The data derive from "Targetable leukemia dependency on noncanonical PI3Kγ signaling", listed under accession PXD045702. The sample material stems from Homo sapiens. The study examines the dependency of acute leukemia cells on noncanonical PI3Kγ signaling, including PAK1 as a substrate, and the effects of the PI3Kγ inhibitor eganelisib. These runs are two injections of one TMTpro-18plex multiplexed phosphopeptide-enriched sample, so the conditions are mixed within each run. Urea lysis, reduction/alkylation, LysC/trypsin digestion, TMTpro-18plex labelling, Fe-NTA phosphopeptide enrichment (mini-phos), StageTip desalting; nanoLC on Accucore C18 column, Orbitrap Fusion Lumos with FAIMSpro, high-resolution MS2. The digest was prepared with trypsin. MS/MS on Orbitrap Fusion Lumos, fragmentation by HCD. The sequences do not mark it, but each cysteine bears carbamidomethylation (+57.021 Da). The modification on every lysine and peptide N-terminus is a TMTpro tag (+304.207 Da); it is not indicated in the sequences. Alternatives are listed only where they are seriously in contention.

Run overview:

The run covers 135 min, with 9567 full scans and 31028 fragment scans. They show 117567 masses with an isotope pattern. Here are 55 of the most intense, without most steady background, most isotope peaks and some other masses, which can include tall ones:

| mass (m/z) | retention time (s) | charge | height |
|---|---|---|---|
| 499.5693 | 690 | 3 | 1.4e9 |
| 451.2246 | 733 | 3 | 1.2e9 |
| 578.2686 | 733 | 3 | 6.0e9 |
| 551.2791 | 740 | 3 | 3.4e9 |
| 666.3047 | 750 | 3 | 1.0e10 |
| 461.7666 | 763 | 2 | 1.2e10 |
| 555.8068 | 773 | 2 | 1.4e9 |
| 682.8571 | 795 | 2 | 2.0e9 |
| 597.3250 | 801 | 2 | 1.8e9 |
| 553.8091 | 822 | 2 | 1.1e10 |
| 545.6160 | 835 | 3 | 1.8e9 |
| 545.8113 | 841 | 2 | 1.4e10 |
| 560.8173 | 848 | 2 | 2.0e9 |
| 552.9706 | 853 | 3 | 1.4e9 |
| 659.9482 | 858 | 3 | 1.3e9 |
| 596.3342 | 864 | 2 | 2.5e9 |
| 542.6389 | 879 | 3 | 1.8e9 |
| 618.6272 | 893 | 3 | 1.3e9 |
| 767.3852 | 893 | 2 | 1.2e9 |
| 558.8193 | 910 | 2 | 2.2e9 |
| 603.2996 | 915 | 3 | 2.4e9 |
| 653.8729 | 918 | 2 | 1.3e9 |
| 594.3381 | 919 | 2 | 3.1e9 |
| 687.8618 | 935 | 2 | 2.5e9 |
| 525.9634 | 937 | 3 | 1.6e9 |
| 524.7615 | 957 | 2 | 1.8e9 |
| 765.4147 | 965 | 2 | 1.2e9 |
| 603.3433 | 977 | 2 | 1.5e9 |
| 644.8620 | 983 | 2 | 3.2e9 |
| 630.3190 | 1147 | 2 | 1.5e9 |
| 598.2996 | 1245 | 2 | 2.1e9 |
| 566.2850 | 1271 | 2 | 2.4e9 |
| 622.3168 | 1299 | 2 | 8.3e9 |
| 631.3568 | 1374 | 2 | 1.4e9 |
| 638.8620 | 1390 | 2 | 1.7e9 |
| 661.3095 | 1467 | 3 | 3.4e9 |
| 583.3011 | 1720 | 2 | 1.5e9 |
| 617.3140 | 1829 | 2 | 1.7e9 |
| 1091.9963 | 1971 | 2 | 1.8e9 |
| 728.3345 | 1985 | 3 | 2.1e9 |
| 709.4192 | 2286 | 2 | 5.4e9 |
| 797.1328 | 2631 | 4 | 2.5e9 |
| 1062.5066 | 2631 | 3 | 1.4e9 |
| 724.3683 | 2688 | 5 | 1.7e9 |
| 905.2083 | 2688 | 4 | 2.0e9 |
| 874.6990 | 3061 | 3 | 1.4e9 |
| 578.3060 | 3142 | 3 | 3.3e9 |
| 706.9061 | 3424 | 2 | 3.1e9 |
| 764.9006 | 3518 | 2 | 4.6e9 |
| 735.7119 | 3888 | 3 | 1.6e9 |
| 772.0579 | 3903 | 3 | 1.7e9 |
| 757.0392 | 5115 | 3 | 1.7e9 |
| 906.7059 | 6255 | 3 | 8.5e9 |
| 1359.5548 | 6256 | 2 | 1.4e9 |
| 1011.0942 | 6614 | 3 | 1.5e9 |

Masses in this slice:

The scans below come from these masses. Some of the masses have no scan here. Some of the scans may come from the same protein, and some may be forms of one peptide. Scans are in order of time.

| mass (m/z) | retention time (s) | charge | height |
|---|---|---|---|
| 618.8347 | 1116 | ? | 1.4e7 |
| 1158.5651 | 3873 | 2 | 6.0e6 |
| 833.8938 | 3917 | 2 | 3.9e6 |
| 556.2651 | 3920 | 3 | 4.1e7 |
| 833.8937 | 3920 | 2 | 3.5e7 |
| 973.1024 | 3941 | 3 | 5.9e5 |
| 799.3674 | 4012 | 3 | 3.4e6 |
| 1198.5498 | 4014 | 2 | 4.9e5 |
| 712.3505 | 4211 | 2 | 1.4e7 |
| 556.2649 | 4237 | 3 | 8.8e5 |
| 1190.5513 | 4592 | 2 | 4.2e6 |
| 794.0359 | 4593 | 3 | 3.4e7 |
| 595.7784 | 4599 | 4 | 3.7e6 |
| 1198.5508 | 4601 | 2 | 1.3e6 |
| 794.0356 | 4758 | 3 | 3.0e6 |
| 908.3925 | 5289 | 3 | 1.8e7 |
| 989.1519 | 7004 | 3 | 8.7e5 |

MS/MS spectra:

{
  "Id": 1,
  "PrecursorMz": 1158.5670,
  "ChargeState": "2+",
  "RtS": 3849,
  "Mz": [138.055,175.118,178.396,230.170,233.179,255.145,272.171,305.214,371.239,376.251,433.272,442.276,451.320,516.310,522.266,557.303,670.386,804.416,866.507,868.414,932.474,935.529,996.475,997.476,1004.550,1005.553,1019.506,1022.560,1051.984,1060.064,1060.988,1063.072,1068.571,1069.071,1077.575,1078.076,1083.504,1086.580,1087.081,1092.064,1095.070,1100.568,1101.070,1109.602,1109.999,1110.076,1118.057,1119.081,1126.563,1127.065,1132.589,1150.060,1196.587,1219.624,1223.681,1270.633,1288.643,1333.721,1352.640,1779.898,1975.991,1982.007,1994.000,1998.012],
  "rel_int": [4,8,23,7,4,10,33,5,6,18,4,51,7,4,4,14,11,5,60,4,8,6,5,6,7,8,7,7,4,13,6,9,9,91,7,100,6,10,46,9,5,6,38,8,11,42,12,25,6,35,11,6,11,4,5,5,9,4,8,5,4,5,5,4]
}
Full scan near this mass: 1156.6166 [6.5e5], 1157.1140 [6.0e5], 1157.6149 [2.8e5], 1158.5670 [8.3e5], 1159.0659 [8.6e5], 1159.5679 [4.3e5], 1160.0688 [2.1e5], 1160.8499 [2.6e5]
Interpretation: AGM(+15.99)SSNQSISS(+79.97)PVLDAVPR - 95%
Assigned peaks:
175.12  y1
255.15  y2-17
272.17  y2
305.21  cleaved tag
371.24  y3
376.25  b1
433.27  b2
442.28  y4
516.31  b3-64
557.30  y5
670.39  y6
804.42  b6-64
866.51  y8
868.41  b6
932.47  b7-64
935.53  y9-98
996.48  b7
997.48  b7 isotope
1019.51  b8-64
1022.56  y10-98
1083.50  b8
1126.56  p-64^2
1132.59  b9-64
1196.59  b9
1219.62  b10-64
1352.64  b11-98

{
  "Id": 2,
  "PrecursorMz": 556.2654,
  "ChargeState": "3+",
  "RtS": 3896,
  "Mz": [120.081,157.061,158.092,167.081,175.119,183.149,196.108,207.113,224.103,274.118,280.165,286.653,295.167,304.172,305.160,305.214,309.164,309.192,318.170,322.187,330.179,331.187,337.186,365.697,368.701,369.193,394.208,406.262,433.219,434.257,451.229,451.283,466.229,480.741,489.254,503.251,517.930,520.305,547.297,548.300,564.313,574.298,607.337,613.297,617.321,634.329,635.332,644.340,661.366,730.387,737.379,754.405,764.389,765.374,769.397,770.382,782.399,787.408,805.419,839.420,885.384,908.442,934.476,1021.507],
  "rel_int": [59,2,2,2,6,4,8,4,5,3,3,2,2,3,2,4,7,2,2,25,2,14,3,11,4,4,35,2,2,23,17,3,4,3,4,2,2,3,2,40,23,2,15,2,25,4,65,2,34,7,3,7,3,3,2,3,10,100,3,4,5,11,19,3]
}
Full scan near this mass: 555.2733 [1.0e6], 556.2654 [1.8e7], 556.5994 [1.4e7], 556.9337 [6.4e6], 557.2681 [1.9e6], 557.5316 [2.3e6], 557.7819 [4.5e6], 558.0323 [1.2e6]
Interpretation: ENSFGS(+79.97)PLEFR - 99%
Assigned peaks:
120.08  imm F
158.09  y1-17
175.12  y1
305.16  y2-17
305.21  cleaved tag
322.19  y2
331.19  y5^2
365.70  y6-98^2
394.21  y7-98^2
406.26  a1
433.22  y3-18
434.26  b1
451.23  y3
520.31  a2
548.30  b2
564.31  y4
607.34  a3
617.32  b3-18
635.33  b3
644.34  y5-17
661.37  y5
730.39  y6-98
754.41  a4
764.39  b4-18
765.37  b4-17
782.40  b4
787.41  y7-98
839.42  b5
885.38  y7
908.44  b6-98
934.48  y8-98
1021.51  y9-98

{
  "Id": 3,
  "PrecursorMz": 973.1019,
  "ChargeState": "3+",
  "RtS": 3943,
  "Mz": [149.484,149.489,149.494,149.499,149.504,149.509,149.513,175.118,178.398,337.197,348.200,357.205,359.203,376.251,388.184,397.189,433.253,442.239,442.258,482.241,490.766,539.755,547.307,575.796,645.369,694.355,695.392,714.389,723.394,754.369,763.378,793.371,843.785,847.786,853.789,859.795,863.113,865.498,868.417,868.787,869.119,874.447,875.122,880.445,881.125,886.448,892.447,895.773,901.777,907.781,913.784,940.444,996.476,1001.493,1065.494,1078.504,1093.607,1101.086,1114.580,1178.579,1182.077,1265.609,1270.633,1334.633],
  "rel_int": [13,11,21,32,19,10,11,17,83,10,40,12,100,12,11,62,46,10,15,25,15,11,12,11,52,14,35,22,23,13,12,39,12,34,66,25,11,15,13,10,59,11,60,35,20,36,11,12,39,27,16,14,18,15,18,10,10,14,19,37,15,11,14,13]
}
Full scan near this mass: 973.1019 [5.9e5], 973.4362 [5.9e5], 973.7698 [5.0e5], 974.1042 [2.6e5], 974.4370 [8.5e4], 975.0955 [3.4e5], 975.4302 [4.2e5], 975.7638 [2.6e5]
Relative to scan 1, the neutral mass is about 601.16 Da heavier. Recurring here: that scan's b1, b6, b7 and y1.
Interpretation: AGM(+15.99)SSNQS(+79.97)ISS(+79.97)PVLDAVPRT(+79.97)PSR - 60%; else AGM(+15.99)SSNQSIS(+79.97)S(+79.97)PVLDAVPRT(+79.97)PSR - 35%
Assigned peaks (first sequence):
175.12  y1
348.20  y6-98^2
359.20  y3
376.25  b1
388.18  y6-18^2
397.19  y6^2
433.25  y8-98^2
442.24  y4-98
482.24  y8^2
490.77  y9-98^2
539.76  y9^2
547.31  y10-98^2
645.37  y12-98^2
694.36  y12^2
695.39  y6-98
754.37  b5
793.37  y6
865.50  y8-98
868.42  b6
892.45  y7
940.44  p-98^3
996.48  b7
1065.49  b8-98
1078.50  y9
1093.61  y10-98
1178.58  b9-98
1265.61  b10-98

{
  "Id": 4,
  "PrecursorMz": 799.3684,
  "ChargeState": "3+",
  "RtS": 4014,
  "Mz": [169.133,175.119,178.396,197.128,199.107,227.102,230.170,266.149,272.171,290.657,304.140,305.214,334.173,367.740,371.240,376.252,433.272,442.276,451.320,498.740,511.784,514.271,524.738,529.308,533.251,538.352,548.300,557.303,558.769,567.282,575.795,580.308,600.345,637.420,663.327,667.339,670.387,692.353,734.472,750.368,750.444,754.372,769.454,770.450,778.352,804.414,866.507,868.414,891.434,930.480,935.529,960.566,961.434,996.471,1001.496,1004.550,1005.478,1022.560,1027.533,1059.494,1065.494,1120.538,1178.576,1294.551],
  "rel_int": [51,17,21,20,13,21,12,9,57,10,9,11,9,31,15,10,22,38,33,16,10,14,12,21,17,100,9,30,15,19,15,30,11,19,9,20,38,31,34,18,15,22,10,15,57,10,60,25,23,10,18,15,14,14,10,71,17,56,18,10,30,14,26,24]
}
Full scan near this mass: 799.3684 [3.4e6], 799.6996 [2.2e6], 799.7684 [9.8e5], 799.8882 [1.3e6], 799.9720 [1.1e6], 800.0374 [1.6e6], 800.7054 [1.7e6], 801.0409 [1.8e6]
Compared with scan 1, the neutral mass is about 79.96 Da heavier. Recurring here: that scan's b7, y1, y2, y3, y4, y5, y6 and y8.
Interpretation: AGM(+15.99)SSNQS(+79.97)ISS(+79.97)PVLDAVPR - 98%
Assigned peaks:
175.12  y1
272.17  y2
305.21  cleaved tag
371.24  y3
376.25  b1
433.27  b2
442.28  y4
511.78  y10-98^2
557.30  y5
580.31  b3
667.34  b4
670.39  y6
754.37  b5
769.45  y7
804.41  b6-64
866.51  y8
868.41  b6
935.53  y9-98
996.47  b7
1022.56  y10-98
1065.49  b8-98
1120.54  y10
1178.58  b9-98

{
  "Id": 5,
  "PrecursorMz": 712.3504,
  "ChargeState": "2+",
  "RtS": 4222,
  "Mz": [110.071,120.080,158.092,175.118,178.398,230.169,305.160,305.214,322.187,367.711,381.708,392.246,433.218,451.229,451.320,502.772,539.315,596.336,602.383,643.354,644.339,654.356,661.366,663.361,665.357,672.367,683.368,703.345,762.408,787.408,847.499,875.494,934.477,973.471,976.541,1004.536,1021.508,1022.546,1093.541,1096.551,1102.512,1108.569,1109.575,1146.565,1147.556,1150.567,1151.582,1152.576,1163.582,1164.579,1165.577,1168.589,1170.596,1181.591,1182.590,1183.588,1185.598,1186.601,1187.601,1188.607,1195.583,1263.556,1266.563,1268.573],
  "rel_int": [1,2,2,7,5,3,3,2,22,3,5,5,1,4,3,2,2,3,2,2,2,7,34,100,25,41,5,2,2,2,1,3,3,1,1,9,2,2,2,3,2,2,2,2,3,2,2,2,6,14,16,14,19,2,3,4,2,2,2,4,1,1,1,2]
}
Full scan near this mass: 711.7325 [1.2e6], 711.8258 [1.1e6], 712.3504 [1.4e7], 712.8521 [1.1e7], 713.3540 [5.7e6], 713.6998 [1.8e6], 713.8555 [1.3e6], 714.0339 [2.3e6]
Against scan 2, this peptide measures about 243.09 Da lighter. Recurring here: that scan's y1, y2, y3 and y5. Moved by the same mass: that scan's b3 to 392.25 (b1 here), b4 to 539.32 (b2 here), b5 to 596.34 (b3 here).
Interpretation: SFGS(+79.97)PLEFR - 99%
Assigned peaks:
120.08  imm F
158.09  y1-17
175.12  y1
305.16  y2-17
305.21  cleaved tag
322.19  y2
392.25  b1
433.22  y3-18
451.23  y3
539.32  b2
596.34  b3
643.35  y5-18
644.34  y5-17
661.37  y5
663.36  p-98^2
665.36  b4-98
703.35  p-18^2
762.41  b5-98
787.41  y7-98
875.49  b6-98
934.48  y8-98
973.47  b6
1004.54  b7-98
1102.51  b7

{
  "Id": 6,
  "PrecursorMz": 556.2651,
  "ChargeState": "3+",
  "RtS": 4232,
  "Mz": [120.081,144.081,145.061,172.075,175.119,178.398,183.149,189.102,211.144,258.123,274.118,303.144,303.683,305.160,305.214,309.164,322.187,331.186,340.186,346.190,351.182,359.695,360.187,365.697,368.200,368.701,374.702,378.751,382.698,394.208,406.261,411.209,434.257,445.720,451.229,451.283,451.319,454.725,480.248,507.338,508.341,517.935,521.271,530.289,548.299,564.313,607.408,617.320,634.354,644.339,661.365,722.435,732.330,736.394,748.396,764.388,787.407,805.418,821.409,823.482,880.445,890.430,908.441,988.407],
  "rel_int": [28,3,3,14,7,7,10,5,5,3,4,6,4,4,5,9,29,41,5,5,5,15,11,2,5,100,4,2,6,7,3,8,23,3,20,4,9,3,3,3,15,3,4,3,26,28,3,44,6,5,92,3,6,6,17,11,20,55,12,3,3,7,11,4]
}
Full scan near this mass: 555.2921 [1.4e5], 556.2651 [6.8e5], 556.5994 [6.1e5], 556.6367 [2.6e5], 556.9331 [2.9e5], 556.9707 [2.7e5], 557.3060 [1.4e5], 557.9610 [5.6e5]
Same precursor as scan 2, but 6 min later. A modification may sit on another residue here, which would move the fragments between the two sites. The peaks in common include scan 2's b1, b2, y1, y2, y3, y4, y5 and y5^2.
Interpretation: ENS(+79.97)FGSPLEFR - 99%
Assigned peaks:
120.08  imm F
145.06  int. GS
175.12  y1
183.15  int. PL-28
211.14  int. PL
305.16  y2-17
305.21  cleaved tag
322.19  y2
331.19  y5^2
340.19  int. PLE
365.70  y6-18^2
374.70  y6^2
394.21  y7-18^2
406.26  a1
434.26  b1
451.23  y3
530.29  b2-18
548.30  b2
564.31  y4
617.32  b3-98
644.34  y5-17
661.37  y5
748.40  y6
764.39  b4-98
787.41  y7-18
805.42  y7
821.41  b5-98
908.44  b6-98
988.41  b6-18

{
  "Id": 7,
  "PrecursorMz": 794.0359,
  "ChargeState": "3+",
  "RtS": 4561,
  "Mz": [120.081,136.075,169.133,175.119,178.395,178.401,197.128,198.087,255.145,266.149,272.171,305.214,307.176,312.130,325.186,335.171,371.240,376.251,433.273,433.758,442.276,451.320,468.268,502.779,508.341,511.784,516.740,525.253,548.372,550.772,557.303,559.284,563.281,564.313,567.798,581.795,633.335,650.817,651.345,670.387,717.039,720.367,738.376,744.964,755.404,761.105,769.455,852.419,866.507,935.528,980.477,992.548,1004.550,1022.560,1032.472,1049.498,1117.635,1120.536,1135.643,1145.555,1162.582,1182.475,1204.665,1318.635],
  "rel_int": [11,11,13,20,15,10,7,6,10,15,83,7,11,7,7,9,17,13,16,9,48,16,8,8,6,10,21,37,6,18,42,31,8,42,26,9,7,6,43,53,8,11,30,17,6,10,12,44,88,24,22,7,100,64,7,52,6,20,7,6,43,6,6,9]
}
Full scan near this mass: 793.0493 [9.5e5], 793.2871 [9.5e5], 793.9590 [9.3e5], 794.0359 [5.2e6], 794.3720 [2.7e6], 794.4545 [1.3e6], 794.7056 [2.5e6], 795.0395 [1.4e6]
Compared with scan 4, the neutral mass is about 16.00 Da lighter. Shared peaks include scan 4's y2, y3, y4, y5, y6, y7, y8 and y10. Shifted by that mass: scan 4's b3 to 564.31, b4 to 651.35, b5 to 738.38, b6 to 852.42, b7 to 980.48.
Interpretation: AGMSSNQS(+79.97)ISS(+79.97)PVLDAVPR - 99%
Assigned peaks:
169.13  int. PV-28
175.12  y1
197.13  int. PV
255.15  y2-17
272.17  y2
305.21  cleaved tag
371.24  y3
376.25  b1
433.27  b2
433.76  y8^2
442.28  y4
468.27  y9-98^2
511.78  y10-98^2
557.30  y5
564.31  b3
633.34  b4-18
651.35  b4
670.39  y6
720.37  b5-18
738.38  b5
769.46  y7
852.42  b6
866.51  y8
935.53  y9-98
980.48  b7
1022.56  y10-98
1049.50  b8-98
1120.54  y10
1135.64  y11-98
1162.58  b9-98

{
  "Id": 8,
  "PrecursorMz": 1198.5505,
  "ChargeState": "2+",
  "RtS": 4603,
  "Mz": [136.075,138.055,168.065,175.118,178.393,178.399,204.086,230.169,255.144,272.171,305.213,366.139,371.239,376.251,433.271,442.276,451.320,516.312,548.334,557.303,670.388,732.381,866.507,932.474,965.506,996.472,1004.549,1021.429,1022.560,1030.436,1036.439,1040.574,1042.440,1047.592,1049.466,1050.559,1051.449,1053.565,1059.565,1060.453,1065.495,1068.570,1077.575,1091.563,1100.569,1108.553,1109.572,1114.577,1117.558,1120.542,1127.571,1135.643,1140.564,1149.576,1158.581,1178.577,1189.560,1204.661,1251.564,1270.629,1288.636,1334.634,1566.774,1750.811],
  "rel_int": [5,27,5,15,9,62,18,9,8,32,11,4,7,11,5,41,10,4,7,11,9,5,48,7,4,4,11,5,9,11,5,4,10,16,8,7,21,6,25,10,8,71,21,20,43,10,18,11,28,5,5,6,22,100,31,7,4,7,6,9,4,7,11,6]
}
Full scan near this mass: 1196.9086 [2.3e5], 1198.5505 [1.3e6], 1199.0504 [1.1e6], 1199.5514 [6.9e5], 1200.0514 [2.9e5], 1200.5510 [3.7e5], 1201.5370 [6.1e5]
Same neutral mass as scan 4, at another charge, but 10 min later. Recurring here: scan 4's y1, y2, y3, y4, y5, y6, y8 and y10.
Interpretation: AGM(+15.99)SSNQS(+79.97)ISS(+79.97)PVLDAVPR - 70%; else AGM(+15.99)S(+79.97)SNQSISS(+79.97)PVLDAVPR - 10%; else AGM(+15.99)SSNQS(+79.97)IS(+79.97)SPVLDAVPR - 10%; else AGM(+15.99)SS(+79.97)NQSISS(+79.97)PVLDAVPR - 5%
Assigned peaks (first sequence):
175.12  y1
255.14  y2-17
272.17  y2
305.21  cleaved tag
371.24  y3
376.25  b1
433.27  b2
442.28  y4
516.31  b3-64
557.30  y5
670.39  y6
866.51  y8
932.47  b7-64
996.47  b7
1022.56  y10-98
1065.50  b8-98
1120.54  y10
1135.64  y11-98
1178.58  b9-98

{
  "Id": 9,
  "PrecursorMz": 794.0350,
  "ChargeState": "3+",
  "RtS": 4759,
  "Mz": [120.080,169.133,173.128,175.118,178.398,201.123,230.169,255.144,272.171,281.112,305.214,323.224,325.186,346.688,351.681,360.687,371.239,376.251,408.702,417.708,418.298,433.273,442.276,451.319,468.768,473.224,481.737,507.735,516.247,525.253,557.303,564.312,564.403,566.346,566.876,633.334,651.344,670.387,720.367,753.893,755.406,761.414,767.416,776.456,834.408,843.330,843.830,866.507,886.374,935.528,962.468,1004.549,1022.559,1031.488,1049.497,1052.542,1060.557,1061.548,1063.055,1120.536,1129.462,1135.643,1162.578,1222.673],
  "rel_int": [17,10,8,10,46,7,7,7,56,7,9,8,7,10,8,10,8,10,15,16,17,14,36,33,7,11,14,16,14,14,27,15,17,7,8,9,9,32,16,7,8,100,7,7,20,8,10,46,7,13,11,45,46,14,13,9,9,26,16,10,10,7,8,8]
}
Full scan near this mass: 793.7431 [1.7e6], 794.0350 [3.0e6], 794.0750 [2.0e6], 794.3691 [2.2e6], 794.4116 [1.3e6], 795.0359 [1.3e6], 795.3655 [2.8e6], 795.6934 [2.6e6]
The same precursor as scan 7, but 3 min later. A modification may sit on another residue here, which would move the fragments between the two sites. The peaks in common include that scan's y1, y2, y3, y4, y5, y6, y8 and y10.
Interpretation: AGMSS(+79.97)NQSISS(+79.97)PVLDAVPR - 95%
Assigned peaks:
173.13  int. SI-28
175.12  y1
201.12  int. SI
255.14  y2-17
272.17  y2
305.21  cleaved tag
371.24  y3
376.25  b1
433.27  b2
442.28  y4
557.30  y5
564.31  b3
633.33  b4-18
651.34  b4
670.39  y6
720.37  b5-98
834.41  b6-98
866.51  y8
935.53  y9-98
962.47  b7-98
1022.56  y10-98
1049.50  b8-98
1120.54  y10
1129.46  b8-18
1135.64  y11-98
1162.58  b9-98
1222.67  y12-98

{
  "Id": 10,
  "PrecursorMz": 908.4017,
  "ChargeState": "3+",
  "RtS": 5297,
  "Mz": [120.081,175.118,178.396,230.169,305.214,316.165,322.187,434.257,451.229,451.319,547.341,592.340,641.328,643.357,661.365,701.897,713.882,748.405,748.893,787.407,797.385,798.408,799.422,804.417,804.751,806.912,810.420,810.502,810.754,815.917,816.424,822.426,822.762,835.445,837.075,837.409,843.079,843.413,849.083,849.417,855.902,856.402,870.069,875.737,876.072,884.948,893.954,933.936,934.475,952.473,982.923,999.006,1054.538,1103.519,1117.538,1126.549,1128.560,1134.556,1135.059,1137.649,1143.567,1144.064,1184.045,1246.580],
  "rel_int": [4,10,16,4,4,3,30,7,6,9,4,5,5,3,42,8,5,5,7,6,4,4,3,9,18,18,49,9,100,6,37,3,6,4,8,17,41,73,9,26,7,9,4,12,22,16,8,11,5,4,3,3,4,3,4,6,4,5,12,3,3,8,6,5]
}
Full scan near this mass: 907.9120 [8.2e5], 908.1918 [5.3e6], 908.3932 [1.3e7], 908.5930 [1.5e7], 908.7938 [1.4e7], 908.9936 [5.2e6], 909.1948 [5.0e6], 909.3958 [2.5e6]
Against scan 2, the neutral mass is about 1056.41 Da heavier. The peaks in common include that scan's b1, y1, y2, y3 and y5.
Interpretation: ELSNS(+79.97)PLRENS(+79.97)FGS(+79.97)PLEFR - 80%; else ELS(+79.97)NSPLRENS(+79.97)FGS(+79.97)PLEFR - 10%
Assigned peaks (first sequence):
120.08  imm F
175.12  y1
305.21  cleaved tag
322.19  y2
434.26  b1
451.23  y3
547.34  b2
592.34  b8-98^2
641.33  b8^2
643.36  y5-18
661.37  y5
713.88  b10-98^2
787.41  y7-98
797.39  b11-98^2
855.90  y14-98^2
856.40  y14-98^2 isotope
875.74  p-98^3
876.07  p-98^3 isotope
934.48  y8-98
982.92  b14-98^2

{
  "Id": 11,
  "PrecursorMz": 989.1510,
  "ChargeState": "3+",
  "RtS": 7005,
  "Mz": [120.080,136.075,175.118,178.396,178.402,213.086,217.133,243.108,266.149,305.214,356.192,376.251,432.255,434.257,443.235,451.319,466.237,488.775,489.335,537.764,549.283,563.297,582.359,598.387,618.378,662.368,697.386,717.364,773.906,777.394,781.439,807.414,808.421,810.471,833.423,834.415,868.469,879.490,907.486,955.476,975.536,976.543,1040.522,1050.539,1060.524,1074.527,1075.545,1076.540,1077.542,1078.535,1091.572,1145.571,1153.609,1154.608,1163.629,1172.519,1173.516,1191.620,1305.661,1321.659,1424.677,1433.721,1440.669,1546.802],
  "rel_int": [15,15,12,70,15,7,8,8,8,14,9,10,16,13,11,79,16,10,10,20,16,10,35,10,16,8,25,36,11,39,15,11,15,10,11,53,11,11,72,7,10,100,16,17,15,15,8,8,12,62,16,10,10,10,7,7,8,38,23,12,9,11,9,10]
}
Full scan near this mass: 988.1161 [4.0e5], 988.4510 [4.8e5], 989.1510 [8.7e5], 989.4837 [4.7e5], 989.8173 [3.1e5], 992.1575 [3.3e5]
Interpretation: EDLN(+0.98)GPFLNQLETDPS(+79.97)LDMK - 90%
Assigned peaks:
120.08  imm F
213.09  int. DP
243.11  int. NQ
305.21  cleaved tag
356.19  int. LNQ
434.26  b1
451.32  y1
488.78  y6-98^2
537.76  y6^2
549.28  b2
582.36  y2
662.37  b3
697.39  y3
777.39  b4
810.47  y4
834.42  b5
879.49  y5-98
976.54  y6-98
1050.54  a7
1060.52  b7-18
1074.53  y6
1078.54  b7
1091.57  y7-98
1163.63  a8
1172.52  y7-17
1173.52  y7-17 isotope
1191.62  b8
1305.66  b9
1321.66  y9-98
1433.72  b10
1546.80  b11

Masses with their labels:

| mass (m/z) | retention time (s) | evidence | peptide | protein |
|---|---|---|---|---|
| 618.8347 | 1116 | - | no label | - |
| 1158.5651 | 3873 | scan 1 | AGM(+15.99)SSNQSISS(+79.97)PVLDAVPR | SRRM2 |
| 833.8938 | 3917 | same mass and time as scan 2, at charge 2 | ENSFGS(+79.97)PLEFR | SRRM2 |
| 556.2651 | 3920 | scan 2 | ENSFGS(+79.97)PLEFR | SRRM2 |
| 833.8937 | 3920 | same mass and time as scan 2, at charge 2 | ENSFGS(+79.97)PLEFR | SRRM2 |
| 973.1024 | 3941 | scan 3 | AGM(+15.99)SSNQS(+79.97)ISS(+79.97)PVLDAVPRT(+79.97)PSR (site uncertain) | SRRM2 |
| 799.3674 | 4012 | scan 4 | AGM(+15.99)SSNQS(+79.97)ISS(+79.97)PVLDAVPR | SRRM2 |
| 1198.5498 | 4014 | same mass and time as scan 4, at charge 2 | AGM(+15.99)SSNQS(+79.97)ISS(+79.97)PVLDAVPR | SRRM2 |
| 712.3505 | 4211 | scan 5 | SFGS(+79.97)PLEFR | SRRM2 |
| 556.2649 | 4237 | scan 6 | ENS(+79.97)FGSPLEFR | SRRM2 |
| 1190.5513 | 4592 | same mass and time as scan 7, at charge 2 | AGMSSNQS(+79.97)ISS(+79.97)PVLDAVPR | SRRM2 |
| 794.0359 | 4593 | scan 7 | AGMSSNQS(+79.97)ISS(+79.97)PVLDAVPR | SRRM2 |
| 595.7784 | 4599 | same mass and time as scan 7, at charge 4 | AGMSSNQS(+79.97)ISS(+79.97)PVLDAVPR | SRRM2 |
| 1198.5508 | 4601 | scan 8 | AGM(+15.99)SSNQS(+79.97)ISS(+79.97)PVLDAVPR (site uncertain) | SRRM2 |
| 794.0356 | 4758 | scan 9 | AGMSS(+79.97)NQSISS(+79.97)PVLDAVPR | SRRM2 |
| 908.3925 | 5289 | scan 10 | ELSNS(+79.97)PLRENS(+79.97)FGS(+79.97)PLEFR (site uncertain) | SRRM2 |
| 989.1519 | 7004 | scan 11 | EDLN(+0.98)GPFLNQLETDPS(+79.97)LDMK | SRRM2 |

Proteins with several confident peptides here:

- Scans 1, 2, 3, 4, 5, 6, 7, 8, 9, 10 and 11: 6 peptides of Serine/arginine repetitive matrix protein 2 (SRRM2, Q9UQ35). These scans cover residues 1316-1334, 1353-1372 and 1394-1416 of its 2752 residues.